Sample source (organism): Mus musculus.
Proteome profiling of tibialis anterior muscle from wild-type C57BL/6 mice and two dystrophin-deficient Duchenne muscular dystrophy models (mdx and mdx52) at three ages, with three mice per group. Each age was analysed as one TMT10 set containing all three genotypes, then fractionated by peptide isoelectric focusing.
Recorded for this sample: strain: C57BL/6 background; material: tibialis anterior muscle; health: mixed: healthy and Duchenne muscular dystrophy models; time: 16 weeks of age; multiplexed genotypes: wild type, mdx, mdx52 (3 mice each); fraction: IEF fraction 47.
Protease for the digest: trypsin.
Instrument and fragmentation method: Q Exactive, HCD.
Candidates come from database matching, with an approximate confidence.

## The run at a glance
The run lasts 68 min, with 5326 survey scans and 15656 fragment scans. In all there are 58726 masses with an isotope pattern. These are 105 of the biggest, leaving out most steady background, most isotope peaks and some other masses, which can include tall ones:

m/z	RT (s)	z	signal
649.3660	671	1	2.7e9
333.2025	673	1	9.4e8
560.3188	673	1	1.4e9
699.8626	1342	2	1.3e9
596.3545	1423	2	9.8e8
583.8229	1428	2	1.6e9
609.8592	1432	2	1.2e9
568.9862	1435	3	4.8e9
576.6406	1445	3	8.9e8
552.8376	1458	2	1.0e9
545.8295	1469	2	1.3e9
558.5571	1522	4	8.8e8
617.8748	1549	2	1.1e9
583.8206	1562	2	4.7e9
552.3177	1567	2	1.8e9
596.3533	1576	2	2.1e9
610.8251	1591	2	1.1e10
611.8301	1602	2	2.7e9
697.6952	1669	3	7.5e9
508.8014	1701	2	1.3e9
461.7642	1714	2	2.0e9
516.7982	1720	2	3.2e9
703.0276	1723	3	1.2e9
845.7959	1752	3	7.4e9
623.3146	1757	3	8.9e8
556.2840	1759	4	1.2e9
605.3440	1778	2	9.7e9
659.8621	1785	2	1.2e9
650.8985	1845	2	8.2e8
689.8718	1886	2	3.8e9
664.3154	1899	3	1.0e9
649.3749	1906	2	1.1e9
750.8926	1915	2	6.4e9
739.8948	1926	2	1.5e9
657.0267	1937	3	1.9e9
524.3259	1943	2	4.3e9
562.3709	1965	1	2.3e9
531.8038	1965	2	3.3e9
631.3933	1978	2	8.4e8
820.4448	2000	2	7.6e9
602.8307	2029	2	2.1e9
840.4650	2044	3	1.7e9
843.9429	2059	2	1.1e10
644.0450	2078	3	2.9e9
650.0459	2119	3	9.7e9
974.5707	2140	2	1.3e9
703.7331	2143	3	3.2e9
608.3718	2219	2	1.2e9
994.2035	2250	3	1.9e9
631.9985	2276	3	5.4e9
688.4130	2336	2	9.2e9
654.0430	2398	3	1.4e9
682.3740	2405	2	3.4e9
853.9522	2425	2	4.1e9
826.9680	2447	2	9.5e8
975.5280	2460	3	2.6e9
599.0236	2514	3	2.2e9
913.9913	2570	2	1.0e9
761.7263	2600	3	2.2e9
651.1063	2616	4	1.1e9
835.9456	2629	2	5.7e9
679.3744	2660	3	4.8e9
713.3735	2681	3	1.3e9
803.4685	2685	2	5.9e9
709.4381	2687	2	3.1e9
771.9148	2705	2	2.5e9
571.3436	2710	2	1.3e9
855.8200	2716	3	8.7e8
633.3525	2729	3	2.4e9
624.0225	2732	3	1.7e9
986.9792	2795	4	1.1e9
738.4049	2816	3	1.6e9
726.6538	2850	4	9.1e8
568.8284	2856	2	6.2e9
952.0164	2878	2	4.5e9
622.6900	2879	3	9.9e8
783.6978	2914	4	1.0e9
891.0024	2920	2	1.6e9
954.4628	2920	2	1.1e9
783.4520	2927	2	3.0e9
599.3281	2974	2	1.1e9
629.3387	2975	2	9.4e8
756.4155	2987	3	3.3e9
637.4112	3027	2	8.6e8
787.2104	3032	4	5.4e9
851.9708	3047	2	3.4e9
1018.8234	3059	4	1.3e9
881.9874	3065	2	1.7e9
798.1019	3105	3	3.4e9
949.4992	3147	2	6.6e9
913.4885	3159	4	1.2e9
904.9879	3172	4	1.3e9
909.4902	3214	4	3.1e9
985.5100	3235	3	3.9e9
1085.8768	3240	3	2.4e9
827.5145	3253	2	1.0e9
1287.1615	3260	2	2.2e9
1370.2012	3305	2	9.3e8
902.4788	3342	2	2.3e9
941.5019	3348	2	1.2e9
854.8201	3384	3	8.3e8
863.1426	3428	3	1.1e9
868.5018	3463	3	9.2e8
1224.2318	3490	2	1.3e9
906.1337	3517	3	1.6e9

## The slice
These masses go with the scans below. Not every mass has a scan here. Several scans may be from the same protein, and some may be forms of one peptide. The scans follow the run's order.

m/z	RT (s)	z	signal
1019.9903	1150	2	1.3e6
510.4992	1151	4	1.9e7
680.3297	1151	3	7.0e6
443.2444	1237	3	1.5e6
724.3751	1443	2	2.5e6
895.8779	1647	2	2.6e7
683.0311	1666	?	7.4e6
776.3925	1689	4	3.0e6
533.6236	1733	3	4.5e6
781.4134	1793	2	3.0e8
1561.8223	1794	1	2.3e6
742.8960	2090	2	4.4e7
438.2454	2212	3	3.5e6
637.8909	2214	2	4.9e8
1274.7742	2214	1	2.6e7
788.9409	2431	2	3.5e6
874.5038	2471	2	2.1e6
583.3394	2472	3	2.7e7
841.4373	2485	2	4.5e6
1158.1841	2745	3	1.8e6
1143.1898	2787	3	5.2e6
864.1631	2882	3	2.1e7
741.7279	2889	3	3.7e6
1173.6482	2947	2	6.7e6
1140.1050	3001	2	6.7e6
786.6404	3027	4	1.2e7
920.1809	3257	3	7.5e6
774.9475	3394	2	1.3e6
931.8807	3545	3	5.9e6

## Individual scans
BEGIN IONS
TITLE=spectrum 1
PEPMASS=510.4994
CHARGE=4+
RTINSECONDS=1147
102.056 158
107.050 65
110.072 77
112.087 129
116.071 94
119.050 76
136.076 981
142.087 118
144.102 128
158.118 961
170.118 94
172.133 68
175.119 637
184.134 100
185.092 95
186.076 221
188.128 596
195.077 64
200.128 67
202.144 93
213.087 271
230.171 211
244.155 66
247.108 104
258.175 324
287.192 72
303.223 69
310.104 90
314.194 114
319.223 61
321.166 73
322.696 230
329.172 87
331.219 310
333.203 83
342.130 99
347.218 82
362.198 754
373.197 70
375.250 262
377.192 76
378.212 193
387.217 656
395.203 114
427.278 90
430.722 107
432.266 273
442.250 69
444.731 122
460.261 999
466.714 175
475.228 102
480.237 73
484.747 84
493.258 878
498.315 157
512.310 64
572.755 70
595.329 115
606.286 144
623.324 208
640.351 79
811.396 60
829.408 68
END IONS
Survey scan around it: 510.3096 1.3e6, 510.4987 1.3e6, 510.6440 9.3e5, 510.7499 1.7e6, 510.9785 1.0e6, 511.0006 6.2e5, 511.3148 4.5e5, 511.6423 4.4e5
Proposed peptides:
#1 [TMT6plex]-GTEYMQDPDEEALRR	confident
From: LIM domain-binding protein 3 (Ldb3, Q9JKS4)
Identified fragments:
immonium Y 136.076
y8^2 493.258
y6^2 387.217
y1 175.119
y4^2 258.175
y2 331.219
y5^2 322.696
cleaved tag 230.171
y6-H2O^2 378.212
immonium E 102.056
y4-NH3 498.315
y10-NH3^2 606.286
immonium R-NH3 112.087
y7^2 444.731
y2-NH3 314.194
internal-PDE 342.130
y3-NH3 427.278
y8^3 329.172
y8-NH3^2 484.747
b1 287.192

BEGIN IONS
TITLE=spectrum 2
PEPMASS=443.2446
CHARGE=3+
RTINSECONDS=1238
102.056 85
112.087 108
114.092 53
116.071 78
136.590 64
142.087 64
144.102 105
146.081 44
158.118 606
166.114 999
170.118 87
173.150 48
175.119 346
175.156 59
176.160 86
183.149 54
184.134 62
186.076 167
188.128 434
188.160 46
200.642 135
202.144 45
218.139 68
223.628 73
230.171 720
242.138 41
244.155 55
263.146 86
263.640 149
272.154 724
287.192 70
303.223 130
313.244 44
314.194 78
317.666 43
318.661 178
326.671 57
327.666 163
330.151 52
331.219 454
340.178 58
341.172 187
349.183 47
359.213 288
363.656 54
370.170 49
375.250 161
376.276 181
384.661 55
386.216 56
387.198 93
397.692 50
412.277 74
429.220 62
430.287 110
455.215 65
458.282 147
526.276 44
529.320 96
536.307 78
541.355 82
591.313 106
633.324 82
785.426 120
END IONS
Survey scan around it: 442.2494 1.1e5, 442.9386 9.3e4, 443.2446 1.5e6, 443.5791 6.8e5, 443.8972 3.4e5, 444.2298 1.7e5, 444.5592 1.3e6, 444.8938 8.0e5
Proposed peptides:
#1 [TMT6plex]-TPLEDPN[Deamidated]RR	confident
From: Phosphorylase b kinase regulatory subunit beta (Phkb, Q7TSH2)
Identified fragments:
y2^2 166.114
y4^2 272.154
cleaved tag 230.171
b1 331.219
y1 175.119
y4-NH3^2 263.640
a1 303.223
b5 785.426
immonium R-NH3 112.087
immonium E 102.056
b3 541.355
y2-NH3 314.194
y3^2 223.628
internal-PLED 455.215
y3-NH3 429.220
y4-NH3 526.276

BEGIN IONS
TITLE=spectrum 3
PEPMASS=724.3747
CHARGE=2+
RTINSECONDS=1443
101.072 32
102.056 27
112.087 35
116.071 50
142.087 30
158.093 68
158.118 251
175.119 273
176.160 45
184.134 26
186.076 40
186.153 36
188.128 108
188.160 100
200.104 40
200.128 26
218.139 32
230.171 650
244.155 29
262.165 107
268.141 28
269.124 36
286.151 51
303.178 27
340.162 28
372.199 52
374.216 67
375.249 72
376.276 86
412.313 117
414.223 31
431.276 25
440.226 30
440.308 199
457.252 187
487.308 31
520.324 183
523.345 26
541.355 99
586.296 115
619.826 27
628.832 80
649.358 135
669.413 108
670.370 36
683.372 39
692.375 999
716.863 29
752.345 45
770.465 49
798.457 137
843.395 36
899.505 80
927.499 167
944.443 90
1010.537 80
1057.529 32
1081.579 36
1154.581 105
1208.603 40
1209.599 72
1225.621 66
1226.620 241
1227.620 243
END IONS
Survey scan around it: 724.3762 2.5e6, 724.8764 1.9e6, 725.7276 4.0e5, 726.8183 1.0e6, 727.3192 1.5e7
Proposed peptides:
#1 [TMT6plex]-PLTQEEM[Oxidation]AQR	confident
From: Elongation factor-like GTPase 1 (Efl1, Q8C0D5)
Identified fragments:
parent-CH4SO^2 692.375
cleaved tag 230.171
y1 175.119
b2 440.308
y4-CH4SO 457.252
b6 927.499
b5 798.457
a2 412.313
y5-CH4SO 586.296
b4 669.413
b3 541.355
y8-CH4SO 944.443
a6 899.505
b7-CH4SO 1010.537
y1-NH3 158.093
y3 374.216
y2-NH3 286.151
a5 770.465
y7-CH4SO 843.395
b8-CH4SO 1081.579
immonium R-NH3 112.087
immonium Q 101.072
y9-CH4SO 1057.529
immonium E 102.056
y2 303.178
b3-H2O 523.345

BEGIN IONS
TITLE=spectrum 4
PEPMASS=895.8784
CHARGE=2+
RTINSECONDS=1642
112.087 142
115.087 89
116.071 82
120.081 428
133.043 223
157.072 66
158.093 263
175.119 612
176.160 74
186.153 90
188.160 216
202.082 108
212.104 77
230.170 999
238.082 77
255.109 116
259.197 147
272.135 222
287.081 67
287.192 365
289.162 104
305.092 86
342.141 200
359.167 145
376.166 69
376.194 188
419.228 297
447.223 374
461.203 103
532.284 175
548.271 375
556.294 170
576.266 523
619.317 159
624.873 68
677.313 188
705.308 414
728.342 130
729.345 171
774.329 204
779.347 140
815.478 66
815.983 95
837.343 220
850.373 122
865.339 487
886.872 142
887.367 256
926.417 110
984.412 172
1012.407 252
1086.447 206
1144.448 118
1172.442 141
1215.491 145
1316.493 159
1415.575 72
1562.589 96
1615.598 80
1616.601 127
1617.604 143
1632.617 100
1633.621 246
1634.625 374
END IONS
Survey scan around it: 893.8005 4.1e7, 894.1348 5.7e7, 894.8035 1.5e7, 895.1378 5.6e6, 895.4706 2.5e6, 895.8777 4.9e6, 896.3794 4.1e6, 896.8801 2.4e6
Proposed peptides:
#1 [TMT6plex]-GC[Carbamidomethyl]EEC[Carbamidomethyl]FC[Carbamidomethyl]SGVSNR	confident
From: Laminin subunit alpha-2 (Lama2, Q60675)
Identified fragments:
cleaved tag 230.170
y1 175.119
b3 576.266
b5 865.339
immonium F 120.081
b4 705.308
a3 548.271
b2 447.223
b1 287.192
a2 419.228
y1-NH3 158.093
parent-NH3^2 887.367
b6 1012.407
immonium C(cam) 133.043
y2-NH3 272.135
a5 837.343
y9 1086.447
y3 376.194
a4 677.313
y5 532.284
a6 984.412
y6 619.317
b9 1316.493
a1 259.197
y10 1215.491
y3-NH3 359.167
parent-H2O^2 886.872
immonium R-NH3 112.087
b7 1172.442
y7 779.347
a7 1144.448
y8 926.417
internal-SN 202.082
y2 289.162
internal-C[Carbamidomethyl]SG 305.092
internal-C[Carbamidomethyl]SG-H2O 287.081

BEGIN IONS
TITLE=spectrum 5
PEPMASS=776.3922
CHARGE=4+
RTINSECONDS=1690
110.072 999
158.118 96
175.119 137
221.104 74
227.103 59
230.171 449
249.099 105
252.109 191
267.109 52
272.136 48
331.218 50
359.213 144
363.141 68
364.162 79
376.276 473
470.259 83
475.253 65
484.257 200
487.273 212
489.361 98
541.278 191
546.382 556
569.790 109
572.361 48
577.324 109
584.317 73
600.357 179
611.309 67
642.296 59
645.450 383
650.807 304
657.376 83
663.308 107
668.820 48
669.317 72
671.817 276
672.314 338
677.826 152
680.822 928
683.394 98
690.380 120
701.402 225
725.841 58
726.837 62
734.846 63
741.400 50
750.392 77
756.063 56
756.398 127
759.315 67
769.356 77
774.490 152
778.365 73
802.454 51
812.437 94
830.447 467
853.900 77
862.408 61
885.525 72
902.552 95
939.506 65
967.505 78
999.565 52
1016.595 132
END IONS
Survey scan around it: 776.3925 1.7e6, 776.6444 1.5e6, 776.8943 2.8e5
Proposed peptides:
#1 [TMT6plex]-EQLTEHNGTDNSPAPEHNQEVGLK[TMT6plex]	confident
From: G kinase-anchoring protein 1 (Gkap1, Q9JMB0)
Identified fragments:
immonium H 110.072
y3 546.382
y1 376.276
b5 830.447
cleaved tag 230.171
y4 645.450
b4 701.402
b2 487.273
b6^2 484.257
b7^2 541.278
internal-HN 252.109
b3 600.357
y5 774.490
b10^2 677.826
b1 359.213
y7 1016.595
y10^2 690.380
b8^2 569.790
internal-EH-H2O 249.099
b4-H2O 683.394
y2 489.361
y6 902.552
b5-H2O 812.437
internal-PEH 364.162
b6 967.505
b12-H2O^2 769.356
b14-NH3^2 853.900
b12^2 778.365
y6-NH3 885.525
b10-NH3^2 669.317
b9-H2O^2 611.309
b6-H2O^2 475.253
a6 939.506
b11^2 734.846
b14^2 862.408
internal-PE 227.103
b11-H2O^2 725.841
internal-EH 267.109
y7-NH3 999.565
a5 802.454
a1 331.218
b10-H2O^2 668.820
a3 572.361

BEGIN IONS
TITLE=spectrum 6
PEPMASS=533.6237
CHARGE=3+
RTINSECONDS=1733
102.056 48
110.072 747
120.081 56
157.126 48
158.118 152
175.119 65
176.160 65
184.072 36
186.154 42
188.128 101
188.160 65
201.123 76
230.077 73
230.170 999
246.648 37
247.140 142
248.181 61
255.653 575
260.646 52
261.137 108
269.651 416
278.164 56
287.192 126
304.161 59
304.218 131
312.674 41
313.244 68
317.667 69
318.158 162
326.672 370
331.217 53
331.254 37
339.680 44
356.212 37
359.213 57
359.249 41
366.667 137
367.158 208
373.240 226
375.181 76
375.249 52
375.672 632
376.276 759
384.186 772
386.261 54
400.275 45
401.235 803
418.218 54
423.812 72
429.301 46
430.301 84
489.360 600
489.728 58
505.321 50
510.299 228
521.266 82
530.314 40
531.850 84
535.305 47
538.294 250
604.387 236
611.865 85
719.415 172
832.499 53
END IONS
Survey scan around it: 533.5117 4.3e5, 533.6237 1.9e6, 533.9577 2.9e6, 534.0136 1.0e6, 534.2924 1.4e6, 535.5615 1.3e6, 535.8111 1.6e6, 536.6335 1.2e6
Proposed peptides:
#1 [TMT6plex]-GNHNDLN[Deamidated]DLK[TMT6plex]	confident
From: Laminin subunit alpha-2 (Lama2, Q60675)
Identified fragments:
cleaved tag 230.170
b2 401.235
b5^2 384.186
y1 376.276
immonium H 110.072
b5-NH3^2 375.672
y2 489.360
b3^2 269.651
b4^2 326.672
b3 538.294
y3 604.387
a3 510.299
a2 373.240
y4 719.415
b4-NH3^2 318.158
b1 287.192
b3-NH3^2 261.137
b3-NH3 521.266
b5-H2O^2 375.181
internal-ND 230.077
b4-H2O^2 317.667
b7-NH3^2 489.728
y5 832.499
b3-H2O^2 260.646
y1-NH3 359.249

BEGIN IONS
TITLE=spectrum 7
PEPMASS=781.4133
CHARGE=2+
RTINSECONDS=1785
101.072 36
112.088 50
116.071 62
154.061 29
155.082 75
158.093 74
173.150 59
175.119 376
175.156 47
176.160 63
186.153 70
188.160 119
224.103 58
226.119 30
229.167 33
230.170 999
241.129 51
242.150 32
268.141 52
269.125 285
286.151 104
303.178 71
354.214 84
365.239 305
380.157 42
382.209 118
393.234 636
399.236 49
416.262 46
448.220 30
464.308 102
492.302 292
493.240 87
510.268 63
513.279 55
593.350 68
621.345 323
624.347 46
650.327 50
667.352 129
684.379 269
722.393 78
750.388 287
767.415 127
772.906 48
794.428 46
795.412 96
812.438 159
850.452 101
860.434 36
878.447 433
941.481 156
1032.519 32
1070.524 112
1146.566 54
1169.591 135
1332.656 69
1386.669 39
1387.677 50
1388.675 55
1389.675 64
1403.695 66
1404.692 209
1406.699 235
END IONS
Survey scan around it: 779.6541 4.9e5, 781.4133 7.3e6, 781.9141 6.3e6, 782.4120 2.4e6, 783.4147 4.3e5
Proposed peptides:
#1 [TMT6plex]-YVEEQPGNLQR	confident
From: MICOS complex subunit Mic27 (Apool, Q78IK4)
Identified fragments:
cleaved tag 230.170
b1 393.234
b5 878.447
y1 175.119
b3 621.345
a1 365.239
b2 492.302
b4 750.388
internal-PGN 269.125
y6 684.379
y7 812.438
y8 941.481
y10 1169.591
y6-NH3 667.352
internal-PGNL 382.209
y9 1070.524
y2-NH3 286.151
a2 464.308
a5 850.452
y7-NH3 795.412
a4 722.393
internal-PG 155.082
y1-NH3 158.093
y2 303.178
a3 593.350
internal-PGNLQ 510.268
y4-NH3 513.279
b8 1146.566
immonium R-NH3 112.088
y3-NH3 399.236
parent-NH3^2 772.906
y3 416.262
immonium Q 101.072
b5-H2O 860.434
internal-LQ 242.150
b7 1032.519
internal-QP 226.119

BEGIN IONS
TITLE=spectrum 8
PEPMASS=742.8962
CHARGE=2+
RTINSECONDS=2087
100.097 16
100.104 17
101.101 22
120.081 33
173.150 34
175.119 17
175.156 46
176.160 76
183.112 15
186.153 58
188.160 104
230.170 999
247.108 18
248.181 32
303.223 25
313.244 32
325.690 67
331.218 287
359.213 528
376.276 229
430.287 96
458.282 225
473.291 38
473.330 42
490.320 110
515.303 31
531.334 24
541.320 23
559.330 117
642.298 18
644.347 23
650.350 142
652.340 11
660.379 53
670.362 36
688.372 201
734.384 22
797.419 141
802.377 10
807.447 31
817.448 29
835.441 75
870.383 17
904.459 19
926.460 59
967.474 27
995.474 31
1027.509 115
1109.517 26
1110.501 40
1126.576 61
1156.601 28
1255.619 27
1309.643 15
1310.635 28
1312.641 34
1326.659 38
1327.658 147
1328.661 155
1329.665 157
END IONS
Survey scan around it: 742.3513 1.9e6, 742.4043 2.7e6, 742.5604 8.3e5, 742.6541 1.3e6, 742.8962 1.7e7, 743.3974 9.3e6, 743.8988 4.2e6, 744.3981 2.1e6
Proposed peptides:
#1 [TMT6plex]-EVTEFC[Carbamidomethyl]NK[TMT6plex]	confident
From: Prostaglandin E synthase 2 (Ptges2, Q8BWM0)
Identified fragments:
cleaved tag 230.170
b1 359.213
a1 331.218
y1 376.276
b2 458.282
b4 688.372
y3 650.350
y4 797.419
b3 559.330
y6 1027.509
y2 490.320
a2 430.287
b5 835.441
y7 1126.576
y5 926.460
a4 660.379
y2-NH3 473.291
b4-H2O 670.362
immonium F 120.081
b6 995.474
a5 807.447
a6 967.474
b7 1109.517
a3 531.334
b3-H2O 541.320
parent-NH3^2 734.384

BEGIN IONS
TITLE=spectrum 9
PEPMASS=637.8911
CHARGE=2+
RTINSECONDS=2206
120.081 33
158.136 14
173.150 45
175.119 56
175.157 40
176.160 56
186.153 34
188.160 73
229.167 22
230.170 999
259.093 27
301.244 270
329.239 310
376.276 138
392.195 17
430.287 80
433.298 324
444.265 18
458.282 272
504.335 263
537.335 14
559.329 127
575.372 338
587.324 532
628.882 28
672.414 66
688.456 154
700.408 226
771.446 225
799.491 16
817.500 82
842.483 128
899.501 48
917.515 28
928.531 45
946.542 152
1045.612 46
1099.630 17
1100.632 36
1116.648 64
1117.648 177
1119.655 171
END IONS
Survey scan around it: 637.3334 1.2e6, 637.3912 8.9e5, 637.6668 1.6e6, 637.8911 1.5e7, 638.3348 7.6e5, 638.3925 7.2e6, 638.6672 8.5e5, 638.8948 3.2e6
Proposed peptides:
#1 [TMT6plex]-VEEIAAGK[TMT6plex]	confident
From: Large ribosomal subunit protein eL20 (Rpl18a, P62717)
Identified fragments:
cleaved tag 230.170
b3 587.324
y4 575.372
y2 433.298
b1 329.239
b2 458.282
a1 301.244
y3 504.335
b4 700.408
b5 771.446
y5 688.456
y7 946.542
y1 376.276
b6 842.483
a3 559.329
y6 817.500
a2 430.287
a4 672.414
b7 899.501
y7-H2O 928.531
parent-H2O^2 628.882
internal-EE 259.093
y6-H2O 799.491

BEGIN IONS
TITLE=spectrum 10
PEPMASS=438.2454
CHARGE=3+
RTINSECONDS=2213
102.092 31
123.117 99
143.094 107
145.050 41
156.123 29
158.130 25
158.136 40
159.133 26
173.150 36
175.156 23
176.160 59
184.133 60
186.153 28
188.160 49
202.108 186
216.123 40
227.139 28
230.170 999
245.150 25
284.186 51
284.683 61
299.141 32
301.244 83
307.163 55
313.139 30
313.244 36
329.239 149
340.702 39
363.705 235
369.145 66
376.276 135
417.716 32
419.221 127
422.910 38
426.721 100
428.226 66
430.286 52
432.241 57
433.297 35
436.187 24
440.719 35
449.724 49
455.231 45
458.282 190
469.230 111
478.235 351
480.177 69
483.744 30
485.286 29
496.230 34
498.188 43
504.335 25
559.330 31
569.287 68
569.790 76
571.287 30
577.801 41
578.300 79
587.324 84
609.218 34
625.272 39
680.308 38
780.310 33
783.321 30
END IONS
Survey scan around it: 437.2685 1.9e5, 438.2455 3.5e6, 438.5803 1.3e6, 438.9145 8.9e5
Proposed peptides: unknown

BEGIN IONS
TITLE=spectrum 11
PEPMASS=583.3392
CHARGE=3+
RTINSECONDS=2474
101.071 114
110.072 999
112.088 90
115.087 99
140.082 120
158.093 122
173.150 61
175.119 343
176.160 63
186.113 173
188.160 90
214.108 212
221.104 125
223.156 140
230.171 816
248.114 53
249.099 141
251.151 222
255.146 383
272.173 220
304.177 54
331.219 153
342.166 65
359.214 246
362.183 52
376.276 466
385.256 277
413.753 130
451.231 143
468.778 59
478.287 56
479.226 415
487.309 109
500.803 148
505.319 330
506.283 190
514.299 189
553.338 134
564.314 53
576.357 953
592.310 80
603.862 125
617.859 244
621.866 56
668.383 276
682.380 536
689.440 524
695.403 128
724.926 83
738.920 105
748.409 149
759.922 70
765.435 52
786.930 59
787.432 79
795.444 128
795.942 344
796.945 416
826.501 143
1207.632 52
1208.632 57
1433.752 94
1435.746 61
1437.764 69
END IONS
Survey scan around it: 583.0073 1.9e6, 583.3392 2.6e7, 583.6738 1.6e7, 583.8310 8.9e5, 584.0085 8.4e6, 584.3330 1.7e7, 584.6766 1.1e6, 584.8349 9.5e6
Proposed peptides:
#1 [TMT6plex]-EFLEK[TMT6plex]EELPR	confident
From: Sorting nexin-1 (Snx1, Q9WV80)
Identified fragments:
cleaved tag 230.171
b7^2 682.380
y2-NH3 255.146
y1 175.119
y3 385.256
b1 359.214
b6^2 617.859
y2 272.173
b2 506.283
y4 514.299
a1 331.219
b4 748.409
y6^2 500.803
b5^2 553.338
y9^2 695.403
y1-NH3 158.093
b8^2 738.920
immonium R-NH3 112.088
a2 478.287
y8^2 621.866

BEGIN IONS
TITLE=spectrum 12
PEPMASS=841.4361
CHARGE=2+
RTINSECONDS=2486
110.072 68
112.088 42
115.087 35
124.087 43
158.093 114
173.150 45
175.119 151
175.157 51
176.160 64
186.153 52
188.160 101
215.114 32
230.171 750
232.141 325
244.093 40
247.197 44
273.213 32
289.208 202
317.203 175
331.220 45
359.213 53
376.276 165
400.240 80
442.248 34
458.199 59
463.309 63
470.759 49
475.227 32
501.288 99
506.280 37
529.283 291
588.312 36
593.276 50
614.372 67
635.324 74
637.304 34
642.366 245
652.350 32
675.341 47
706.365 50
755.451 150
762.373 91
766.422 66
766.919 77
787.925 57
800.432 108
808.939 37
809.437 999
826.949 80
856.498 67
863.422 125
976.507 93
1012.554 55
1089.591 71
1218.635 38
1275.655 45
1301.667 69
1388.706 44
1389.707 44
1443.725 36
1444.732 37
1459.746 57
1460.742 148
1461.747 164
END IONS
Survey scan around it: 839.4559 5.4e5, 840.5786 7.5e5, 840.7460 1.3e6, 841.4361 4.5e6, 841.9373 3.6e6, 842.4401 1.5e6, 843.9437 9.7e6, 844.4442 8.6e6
Proposed peptides:
#1 [TMT6plex]-SM[Oxidation]ELLTSSLNEGR	confident
From: Elongation factor-like GTPase 1 (Efl1, Q8C0D5)
Identified fragments:
parent-CH4SO^2 809.437
cleaved tag 230.171
y2 232.141
b3-CH4SO 529.283
b4-CH4SO 642.366
a1 289.208
b1 317.203
y1 175.119
b5-CH4SO 755.451
y8 863.422
y1-NH3 158.093
y9 976.507
y7 762.373
b2-CH4SO 400.240
y10 1089.591
y12-CH4SO 1301.667
b6-CH4SO 856.498
y4-NH3 458.199
b4 706.365
b3 593.276
y6 675.341
immonium R-NH3 112.088
y11 1218.635
y5 588.312
y4 475.227
y2-NH3 215.114

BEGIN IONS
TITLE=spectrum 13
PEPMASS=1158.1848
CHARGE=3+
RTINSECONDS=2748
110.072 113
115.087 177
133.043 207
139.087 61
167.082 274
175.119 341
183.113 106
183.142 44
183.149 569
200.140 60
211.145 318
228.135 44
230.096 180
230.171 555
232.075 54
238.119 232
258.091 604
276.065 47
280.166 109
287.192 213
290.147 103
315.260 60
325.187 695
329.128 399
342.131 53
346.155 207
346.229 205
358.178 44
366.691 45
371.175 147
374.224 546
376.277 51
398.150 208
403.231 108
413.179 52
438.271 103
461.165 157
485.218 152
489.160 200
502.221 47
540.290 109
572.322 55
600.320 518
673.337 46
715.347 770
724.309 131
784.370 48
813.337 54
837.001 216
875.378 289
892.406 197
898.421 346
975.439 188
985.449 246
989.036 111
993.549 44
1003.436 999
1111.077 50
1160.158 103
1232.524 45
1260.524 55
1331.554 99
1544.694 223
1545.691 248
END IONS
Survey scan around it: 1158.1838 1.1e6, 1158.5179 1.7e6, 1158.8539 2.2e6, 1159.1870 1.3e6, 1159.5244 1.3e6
Proposed peptides:
#1 [TMT6plex]-GSPEDC[Carbamidomethyl]QPC[Carbamidomethyl]AC[Carbamidomethyl]PLNIPSNNFSPTC[Carbamidomethyl]HLDR	confident
From: Laminin subunit alpha-2 (Lama2, Q60675)
Identified fragments:
b7 1003.436
b5 715.347
internal-PLN 325.187
internal-PC[Carbamidomethyl] 258.091
internal-PL-CO 183.149
cleaved tag 230.171
b2 374.224
b4 600.320
internal-PC[Carbamidomethyl]A 329.128
y7 898.421
y1 175.119
internal-PL 211.145
b6 875.378
y13 13C 1545.691
y8 985.449
y13 1544.694
b1 287.192
immonium C(cam) 133.043
a2 346.229
internal-PC[Carbamidomethyl]AC[Carbamidomethyl] 489.160
a7 975.439
internal-PC[Carbamidomethyl]-CO 230.096
internal-C[Carbamidomethyl]PLN 485.218
internal-C[Carbamidomethyl]PL 371.175
internal-PTC[Carbamidomethyl]HLD 724.309
immonium H 110.072
y4 540.290
y3 403.231
y2 290.147
internal-PLNI 438.271
b10 1331.554
internal-LN-CO 200.140
b9 1260.524
a4 572.322
internal-C[Carbamidomethyl]A 232.075
internal-PED 342.131
internal-PSNN 413.179
internal-DC[Carbamidomethyl] 276.065
a9 1232.524
internal-LN 228.135

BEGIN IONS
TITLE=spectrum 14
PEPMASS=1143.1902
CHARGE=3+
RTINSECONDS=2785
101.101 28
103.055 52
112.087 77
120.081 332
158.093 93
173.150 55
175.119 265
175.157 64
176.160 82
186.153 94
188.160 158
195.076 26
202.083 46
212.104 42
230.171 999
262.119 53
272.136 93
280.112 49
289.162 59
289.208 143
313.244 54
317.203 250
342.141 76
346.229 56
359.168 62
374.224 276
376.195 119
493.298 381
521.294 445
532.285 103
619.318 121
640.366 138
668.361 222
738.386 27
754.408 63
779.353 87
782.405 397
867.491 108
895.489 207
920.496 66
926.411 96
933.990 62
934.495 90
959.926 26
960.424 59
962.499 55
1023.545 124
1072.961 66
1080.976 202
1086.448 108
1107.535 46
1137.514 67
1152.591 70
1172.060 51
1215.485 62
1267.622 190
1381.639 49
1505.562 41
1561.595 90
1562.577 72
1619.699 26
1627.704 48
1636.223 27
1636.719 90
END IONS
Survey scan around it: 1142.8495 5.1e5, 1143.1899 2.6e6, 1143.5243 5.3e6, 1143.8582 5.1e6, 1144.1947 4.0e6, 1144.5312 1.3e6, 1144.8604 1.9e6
Against scan 4, this peptide measures about 1636.81 Da heavier. The peaks in common include that scan's y2, y3, y5, y6, y7, y8, y9 and y10.
Proposed peptides:
#1 [TMT6plex]-SGFFNLQEDNQK[TMT6plex]GC[Carbamidomethyl]EEC[Carbamidomethyl]FC[Carbamidomethyl]SGVSNR	confident
From: Laminin subunit alpha-2 (Lama2, Q60675)
Identified fragments:
cleaved tag 230.171
b3 521.294
b5 782.405
a3 493.298
immonium F 120.081
b2 374.224
y1 175.119
b1 317.203
b4 668.361
b6 895.489
y16^2 1080.976
b9 1267.622
a1 289.208
a4 640.366
b7 1023.545
y6 619.318
y3 376.195
y9 1086.448
a6 867.491
y5 532.285
y8 926.411
y2-NH3 272.136
y1-NH3 158.093
y13 1561.595
b12^2 13C 934.495
y7 779.353
immonium R-NH3 112.087
b8 1152.591
parent-NH3^3 1137.514
a5 754.408
y10 1215.485
y3-NH3 359.168
b12^2 933.990
y2 289.162
a2 346.229
b13^2 962.499
internal-FN 262.119
internal-SN 202.083
y14^2 959.926

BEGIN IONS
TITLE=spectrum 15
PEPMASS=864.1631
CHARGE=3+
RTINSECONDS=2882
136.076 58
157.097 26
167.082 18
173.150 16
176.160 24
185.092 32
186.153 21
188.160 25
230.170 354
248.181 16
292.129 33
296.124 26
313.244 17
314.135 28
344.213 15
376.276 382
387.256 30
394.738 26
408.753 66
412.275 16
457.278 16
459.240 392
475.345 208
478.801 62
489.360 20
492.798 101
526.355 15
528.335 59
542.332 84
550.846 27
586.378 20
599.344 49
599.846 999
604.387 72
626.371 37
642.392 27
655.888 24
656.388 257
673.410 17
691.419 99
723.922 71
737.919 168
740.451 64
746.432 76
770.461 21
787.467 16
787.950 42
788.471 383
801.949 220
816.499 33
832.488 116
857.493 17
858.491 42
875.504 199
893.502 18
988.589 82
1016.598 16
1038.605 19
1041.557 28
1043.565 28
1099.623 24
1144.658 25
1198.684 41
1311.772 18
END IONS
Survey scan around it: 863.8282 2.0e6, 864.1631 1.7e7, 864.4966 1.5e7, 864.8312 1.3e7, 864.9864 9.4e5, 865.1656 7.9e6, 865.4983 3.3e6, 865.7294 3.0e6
Proposed peptides:
#1 [TMT6plex]-GGDK[TMT6plex]PAVDLYQLSPSEVK[TMT6plex]	confident
From: Phosphorylase b kinase regulatory subunit beta (Phkb, Q7TSH2)
Identified fragments:
b8^2 599.846
b3 459.240
y5 788.471
y1 376.276
cleaved tag 230.170
b9^2 656.388
b11^2 801.949
y2 475.345
y6 875.504
b10^2 737.919
b6^2 492.798
y4 691.419
b7^2 542.332
y7 988.589
y3 604.387
b4^2 408.753
immonium Y 136.076
b12^2 858.491
b8 1198.684
internal-YQ 292.129
b4 816.499
internal-SP 185.092
internal-PSE 314.135
internal-SP-CO 157.097
y5^2 394.738
internal-PSE-H2O 296.124
y8-NH3 1099.623
y5-H2O 770.461
y3-H2O 586.378
internal-SP-H2O 167.082
b13-NH3^2 893.502
b9 1311.772
y6-H2O 857.493
y4-H2O 673.410
b5^2 457.278
b2 344.213
internal-K[TMT6plex]PA 526.355

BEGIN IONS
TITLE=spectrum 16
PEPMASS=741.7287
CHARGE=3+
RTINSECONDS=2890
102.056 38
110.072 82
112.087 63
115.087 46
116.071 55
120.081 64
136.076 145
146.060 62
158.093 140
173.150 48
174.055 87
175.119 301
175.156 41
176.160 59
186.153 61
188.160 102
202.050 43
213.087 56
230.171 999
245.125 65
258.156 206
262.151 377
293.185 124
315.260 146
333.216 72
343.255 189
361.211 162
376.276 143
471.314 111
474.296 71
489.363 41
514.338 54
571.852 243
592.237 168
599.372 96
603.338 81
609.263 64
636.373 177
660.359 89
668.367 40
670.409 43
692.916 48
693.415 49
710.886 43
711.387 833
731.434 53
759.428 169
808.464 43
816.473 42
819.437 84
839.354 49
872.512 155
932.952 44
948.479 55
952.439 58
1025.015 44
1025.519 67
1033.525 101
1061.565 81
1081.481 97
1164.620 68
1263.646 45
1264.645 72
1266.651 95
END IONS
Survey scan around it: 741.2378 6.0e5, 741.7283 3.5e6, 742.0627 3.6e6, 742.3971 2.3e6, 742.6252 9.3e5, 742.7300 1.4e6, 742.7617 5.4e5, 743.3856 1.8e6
Proposed peptides:
#1 [TMT6plex]-LQQAK[TMT6plex]DEITEW[Dioxidation]ESR	probable
From: Sorting nexin-1 (Snx1, Q9WV80)
Identified fragments:
cleaved tag 230.171
y2 262.151
y1 175.119
b6^2 571.852
b1 343.255
b7^2 636.373
y4-NH3 592.237
a1 315.260
y1-NH3 158.093
b2 471.314
y8 1081.481
b3 599.372
y2-NH3 245.125
y4 609.263
immonium R-NH3 112.087
y7 952.439
b5^2 514.338
y6 839.354
b8^2 13C 693.415
b8^2 692.916
b4 670.409
immonium E 102.056

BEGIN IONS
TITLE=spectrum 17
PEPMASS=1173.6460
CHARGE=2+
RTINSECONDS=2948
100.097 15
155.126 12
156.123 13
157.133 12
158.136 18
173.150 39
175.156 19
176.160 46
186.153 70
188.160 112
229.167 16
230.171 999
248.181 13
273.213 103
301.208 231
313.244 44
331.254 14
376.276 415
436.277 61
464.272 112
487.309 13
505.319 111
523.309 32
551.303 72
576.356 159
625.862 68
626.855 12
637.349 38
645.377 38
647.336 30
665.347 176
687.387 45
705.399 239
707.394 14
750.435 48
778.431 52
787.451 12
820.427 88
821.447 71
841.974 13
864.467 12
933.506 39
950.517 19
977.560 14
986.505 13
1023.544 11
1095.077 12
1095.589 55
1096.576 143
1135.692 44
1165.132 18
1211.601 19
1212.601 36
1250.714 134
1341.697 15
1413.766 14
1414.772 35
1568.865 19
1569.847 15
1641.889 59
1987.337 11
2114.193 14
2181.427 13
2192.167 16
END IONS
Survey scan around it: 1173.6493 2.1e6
Proposed peptides:
#1 [TMT6plex]-AYSNIK[TMT6plex]DYIDEAEK[TMT6plex]	confident
From: Laminin subunit alpha-2 (Lama2, Q60675)
Identified fragments:
cleaved tag 230.171
y1 376.276
y4 705.399
b1 301.208
b4 665.347
y3 576.356
y7 1096.576
b7 1250.714
b2 464.272
y2 505.319
a1 273.213
y5 820.427
b3 551.303
b10^2 821.447
b7^2 625.862
a2 436.277
b10 1641.889
b5 778.431
a5 750.435
y4-H2O 687.387
b6 1135.692
y6 933.506
a4 637.349
a3 523.309
b4-H2O 647.336
y8 1211.601
y9 1568.865
parent-NH3^2 1165.132
b8^2 707.394
y2-H2O 487.309
y13^2 1023.544

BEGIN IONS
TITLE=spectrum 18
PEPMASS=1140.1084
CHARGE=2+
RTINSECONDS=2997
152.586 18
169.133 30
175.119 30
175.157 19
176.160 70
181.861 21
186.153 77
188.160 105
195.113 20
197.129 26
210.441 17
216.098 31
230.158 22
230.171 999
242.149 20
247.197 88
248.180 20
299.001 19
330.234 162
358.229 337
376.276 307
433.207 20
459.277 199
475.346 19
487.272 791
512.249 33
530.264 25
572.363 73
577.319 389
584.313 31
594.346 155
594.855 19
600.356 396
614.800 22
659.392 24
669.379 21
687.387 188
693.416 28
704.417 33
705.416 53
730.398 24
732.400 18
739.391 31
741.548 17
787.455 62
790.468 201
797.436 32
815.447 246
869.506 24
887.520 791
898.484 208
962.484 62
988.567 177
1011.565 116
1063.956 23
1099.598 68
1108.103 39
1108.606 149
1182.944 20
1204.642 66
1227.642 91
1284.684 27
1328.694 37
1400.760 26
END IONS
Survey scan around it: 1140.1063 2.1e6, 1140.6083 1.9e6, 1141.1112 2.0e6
Proposed peptides:
#1 [TMT6plex]-QELSQM[Oxidation]LSETPPVW[Dioxidation]K[TMT6plex]	probable
From: Calcium uptake protein 3, mitochondrial (Micu3, Q9CTY5)
Identified fragments:
cleaved tag 230.171
b2 487.272
y5 887.520
b3 600.356
y2-NH3 577.319
b1 358.229
y1 376.276
b5 815.447
b6-CH4SO 898.484
y4 790.468
a2 459.277
b4 687.387
y6 988.567
a1 330.234
y2 594.346
b7-CH4SO 1011.565
b9-CH4SO 1227.642
a3 572.363
y7-H2O 1099.598
y8 1204.642
a5 787.455
b6 962.484
parent-CH4SO^2 1108.103
b10-CH4SO 1328.694
internal-PPVW[Dioxidation] 512.249
b5-H2O 797.436
internal-SQ 216.098
internal-PV-CO 169.133
y3 693.416
internal-PV 197.129
y10-CH4SO 1400.760
a4 659.392
b4-H2O 669.379
internal-PP 195.113

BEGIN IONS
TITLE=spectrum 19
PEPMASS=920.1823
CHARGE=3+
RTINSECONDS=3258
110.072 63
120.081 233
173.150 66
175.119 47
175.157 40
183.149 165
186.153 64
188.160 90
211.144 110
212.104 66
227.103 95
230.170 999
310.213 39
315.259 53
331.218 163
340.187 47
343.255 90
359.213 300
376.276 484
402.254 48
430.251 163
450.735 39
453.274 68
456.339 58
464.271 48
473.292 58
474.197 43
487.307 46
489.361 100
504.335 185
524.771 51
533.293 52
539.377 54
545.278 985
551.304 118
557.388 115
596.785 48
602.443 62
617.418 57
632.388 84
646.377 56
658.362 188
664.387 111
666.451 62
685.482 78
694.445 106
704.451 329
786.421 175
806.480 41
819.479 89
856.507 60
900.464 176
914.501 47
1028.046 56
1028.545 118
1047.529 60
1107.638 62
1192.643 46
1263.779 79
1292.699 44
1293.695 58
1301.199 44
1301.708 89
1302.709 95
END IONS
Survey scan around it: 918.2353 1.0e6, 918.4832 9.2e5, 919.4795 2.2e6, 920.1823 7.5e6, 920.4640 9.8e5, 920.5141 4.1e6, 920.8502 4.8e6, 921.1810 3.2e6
Proposed peptides:
#1 [TMT6plex]-EADIQNFTSFISK[TMT6plex]DSIQK[TMT6plex]	confident
From: Enoyl-CoA delta isomerase 1, mitochondrial (Eci1, P42125)
Identified fragments:
cleaved tag 230.170
b3 545.278
y1 376.276
y4 704.451
b1 359.213
immonium F 120.081
b4 658.362
y2 504.335
b6 900.464
b5 786.421
a1 331.218
b2 430.251
b14^2 13C 1028.545
y5 819.479
y7^2 632.388
y7 1263.779
y15^2 1107.638
b7 1047.529
y11^2 856.507
internal-K[TMT6plex]D 473.292
y3 617.418
b14^2 1028.046
a2 402.254
parent-NH3^3 914.501
y2-NH3 487.307

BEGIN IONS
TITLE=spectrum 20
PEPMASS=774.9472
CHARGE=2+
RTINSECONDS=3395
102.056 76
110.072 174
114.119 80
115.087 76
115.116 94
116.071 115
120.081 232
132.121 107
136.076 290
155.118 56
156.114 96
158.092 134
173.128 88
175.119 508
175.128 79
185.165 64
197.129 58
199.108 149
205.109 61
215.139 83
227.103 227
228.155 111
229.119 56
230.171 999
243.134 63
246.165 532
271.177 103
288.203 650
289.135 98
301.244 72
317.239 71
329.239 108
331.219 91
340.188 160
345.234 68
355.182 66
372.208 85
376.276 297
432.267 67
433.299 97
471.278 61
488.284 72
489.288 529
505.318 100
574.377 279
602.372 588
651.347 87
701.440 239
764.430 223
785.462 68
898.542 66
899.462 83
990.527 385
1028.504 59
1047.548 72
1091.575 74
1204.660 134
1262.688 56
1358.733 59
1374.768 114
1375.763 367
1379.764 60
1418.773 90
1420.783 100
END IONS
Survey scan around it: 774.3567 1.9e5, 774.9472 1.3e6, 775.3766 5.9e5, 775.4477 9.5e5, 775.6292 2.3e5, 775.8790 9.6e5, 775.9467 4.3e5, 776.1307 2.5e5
Proposed peptides: unidentified

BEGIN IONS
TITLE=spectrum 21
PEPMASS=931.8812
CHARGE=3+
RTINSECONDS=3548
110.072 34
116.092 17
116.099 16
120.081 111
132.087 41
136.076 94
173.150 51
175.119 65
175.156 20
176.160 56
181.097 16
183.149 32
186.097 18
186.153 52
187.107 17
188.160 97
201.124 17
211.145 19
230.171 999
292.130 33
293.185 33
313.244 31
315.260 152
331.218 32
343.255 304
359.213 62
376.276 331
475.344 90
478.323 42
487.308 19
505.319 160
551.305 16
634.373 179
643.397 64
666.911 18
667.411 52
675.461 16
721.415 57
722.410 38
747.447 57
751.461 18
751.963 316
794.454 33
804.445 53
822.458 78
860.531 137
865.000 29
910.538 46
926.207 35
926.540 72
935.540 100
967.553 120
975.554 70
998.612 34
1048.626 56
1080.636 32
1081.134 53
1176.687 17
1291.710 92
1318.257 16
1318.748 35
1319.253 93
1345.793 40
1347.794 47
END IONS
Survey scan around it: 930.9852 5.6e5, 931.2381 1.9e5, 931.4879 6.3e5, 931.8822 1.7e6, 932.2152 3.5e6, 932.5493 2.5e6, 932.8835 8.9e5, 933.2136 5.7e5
Proposed peptides:
#1 [TMT6plex]-LYQSTLLQDGLK[TMT6plex]DLLEEK[TMT6plex]	confident
From: Kelch-like protein 41 (Klhl41, A2AUC9)
Identified fragments:
cleaved tag 230.171
y1 376.276
y9^2 751.963
b1 343.255
b3 634.373
y2 505.319
a1 315.260
y5 860.531
b13^2 967.553
b6 935.540
immonium Y 136.076
b9 1291.710
b5 822.458
parent-NH3^3 13C 926.540
y6 975.554
internal-DGLK[TMT6plex] 643.397
y4 747.447
b4 721.415
b7 1048.626
b5-H2O 804.445
b15^2 13C 1081.134
a2 478.323
parent-NH3^3 926.207
internal-YQ 292.130
b15^2 1080.636
y11-NH3^2 865.000
y2-H2O 487.308
y7^2 666.911
b8 1176.687

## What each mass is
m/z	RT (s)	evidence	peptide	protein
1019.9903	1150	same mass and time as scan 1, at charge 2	[TMT6plex]-GTEYMQDPDEEALRR	Ldb3
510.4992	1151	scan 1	[TMT6plex]-GTEYMQDPDEEALRR	Ldb3
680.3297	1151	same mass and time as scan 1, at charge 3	[TMT6plex]-GTEYMQDPDEEALRR	Ldb3
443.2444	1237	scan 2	[TMT6plex]-TPLEDPN[Deamidated]RR	Phkb
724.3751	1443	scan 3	[TMT6plex]-PLTQEEM[Oxidation]AQR	Efl1
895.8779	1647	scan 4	[TMT6plex]-GC[Carbamidomethyl]EEC[Carbamidomethyl]FC[Carbamidomethyl]SGVSNR	Lama2
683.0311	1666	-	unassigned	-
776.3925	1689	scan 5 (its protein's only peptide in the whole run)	[TMT6plex]-EQLTEHNGTDNSPAPEHNQEVGLK[TMT6plex]	Gkap1 (rests on one peptide)
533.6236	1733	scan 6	[TMT6plex]-GNHNDLN[Deamidated]DLK[TMT6plex]	Lama2
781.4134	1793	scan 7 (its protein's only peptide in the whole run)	[TMT6plex]-YVEEQPGNLQR	Apool (rests on one peptide)
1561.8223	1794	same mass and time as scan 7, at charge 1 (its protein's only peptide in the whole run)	[TMT6plex]-YVEEQPGNLQR	Apool (rests on one peptide)
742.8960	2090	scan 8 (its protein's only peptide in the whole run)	[TMT6plex]-EVTEFC[Carbamidomethyl]NK[TMT6plex]	Ptges2 (rests on one peptide)
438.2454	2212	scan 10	unassigned	-
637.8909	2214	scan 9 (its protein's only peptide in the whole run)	[TMT6plex]-VEEIAAGK[TMT6plex]	Rpl18a (rests on one peptide)
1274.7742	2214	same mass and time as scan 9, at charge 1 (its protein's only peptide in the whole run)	[TMT6plex]-VEEIAAGK[TMT6plex]	Rpl18a (rests on one peptide)
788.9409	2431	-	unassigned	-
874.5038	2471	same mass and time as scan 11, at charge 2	[TMT6plex]-EFLEK[TMT6plex]EELPR	Snx1
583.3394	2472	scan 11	[TMT6plex]-EFLEK[TMT6plex]EELPR	Snx1
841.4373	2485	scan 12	[TMT6plex]-SM[Oxidation]ELLTSSLNEGR	Efl1
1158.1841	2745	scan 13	[TMT6plex]-GSPEDC[Carbamidomethyl]QPC[Carbamidomethyl]AC[Carbamidomethyl]PLNIPSNNFSPTC[Carbamidomethyl]HLDR	Lama2
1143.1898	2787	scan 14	[TMT6plex]-SGFFNLQEDNQK[TMT6plex]GC[Carbamidomethyl]EEC[Carbamidomethyl]FC[Carbamidomethyl]SGVSNR	Lama2
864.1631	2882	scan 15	[TMT6plex]-GGDK[TMT6plex]PAVDLYQLSPSEVK[TMT6plex]	Phkb
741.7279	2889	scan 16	[TMT6plex]-LQQAK[TMT6plex]DEITEW[Dioxidation]ESR	Snx1
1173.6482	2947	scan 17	[TMT6plex]-AYSNIK[TMT6plex]DYIDEAEK[TMT6plex]	Lama2
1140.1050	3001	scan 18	[TMT6plex]-QELSQM[Oxidation]LSETPPVW[Dioxidation]K[TMT6plex]	Micu3
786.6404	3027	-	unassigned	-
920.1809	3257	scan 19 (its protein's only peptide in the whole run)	[TMT6plex]-EADIQNFTSFISK[TMT6plex]DSIQK[TMT6plex]	Eci1 (rests on one peptide)
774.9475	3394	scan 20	unassigned	-
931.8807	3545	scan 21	[TMT6plex]-LYQSTLLQDGLK[TMT6plex]DLLEEK[TMT6plex]	Klhl41

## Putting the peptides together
- Scans 2 and 15: 2 peptides of Phosphorylase b kinase regulatory subunit beta (Phkb, Q7TSH2). These scans cover residues 332-340 and 883-900 of its 1085 residues.
- Scans 3 and 12: 2 peptides of Elongation factor-like GTPase 1 (Efl1, Q8C0D5). These scans cover residues 432-441 and 775-787 of its 1127 residues.
- Scans 4, 6, 13, 14 and 17: 5 peptides of Laminin subunit alpha-2 (Lama2, Q60675). These scans cover residues 498-522, 795-822, 1923-1936 and 1986-1995 of its 3118 residues.
- Scans 11 and 16: 2 peptides of Sorting nexin-1 (Snx1, Q9WV80). These scans cover residues 263-272 and 446-459 of its 522 residues.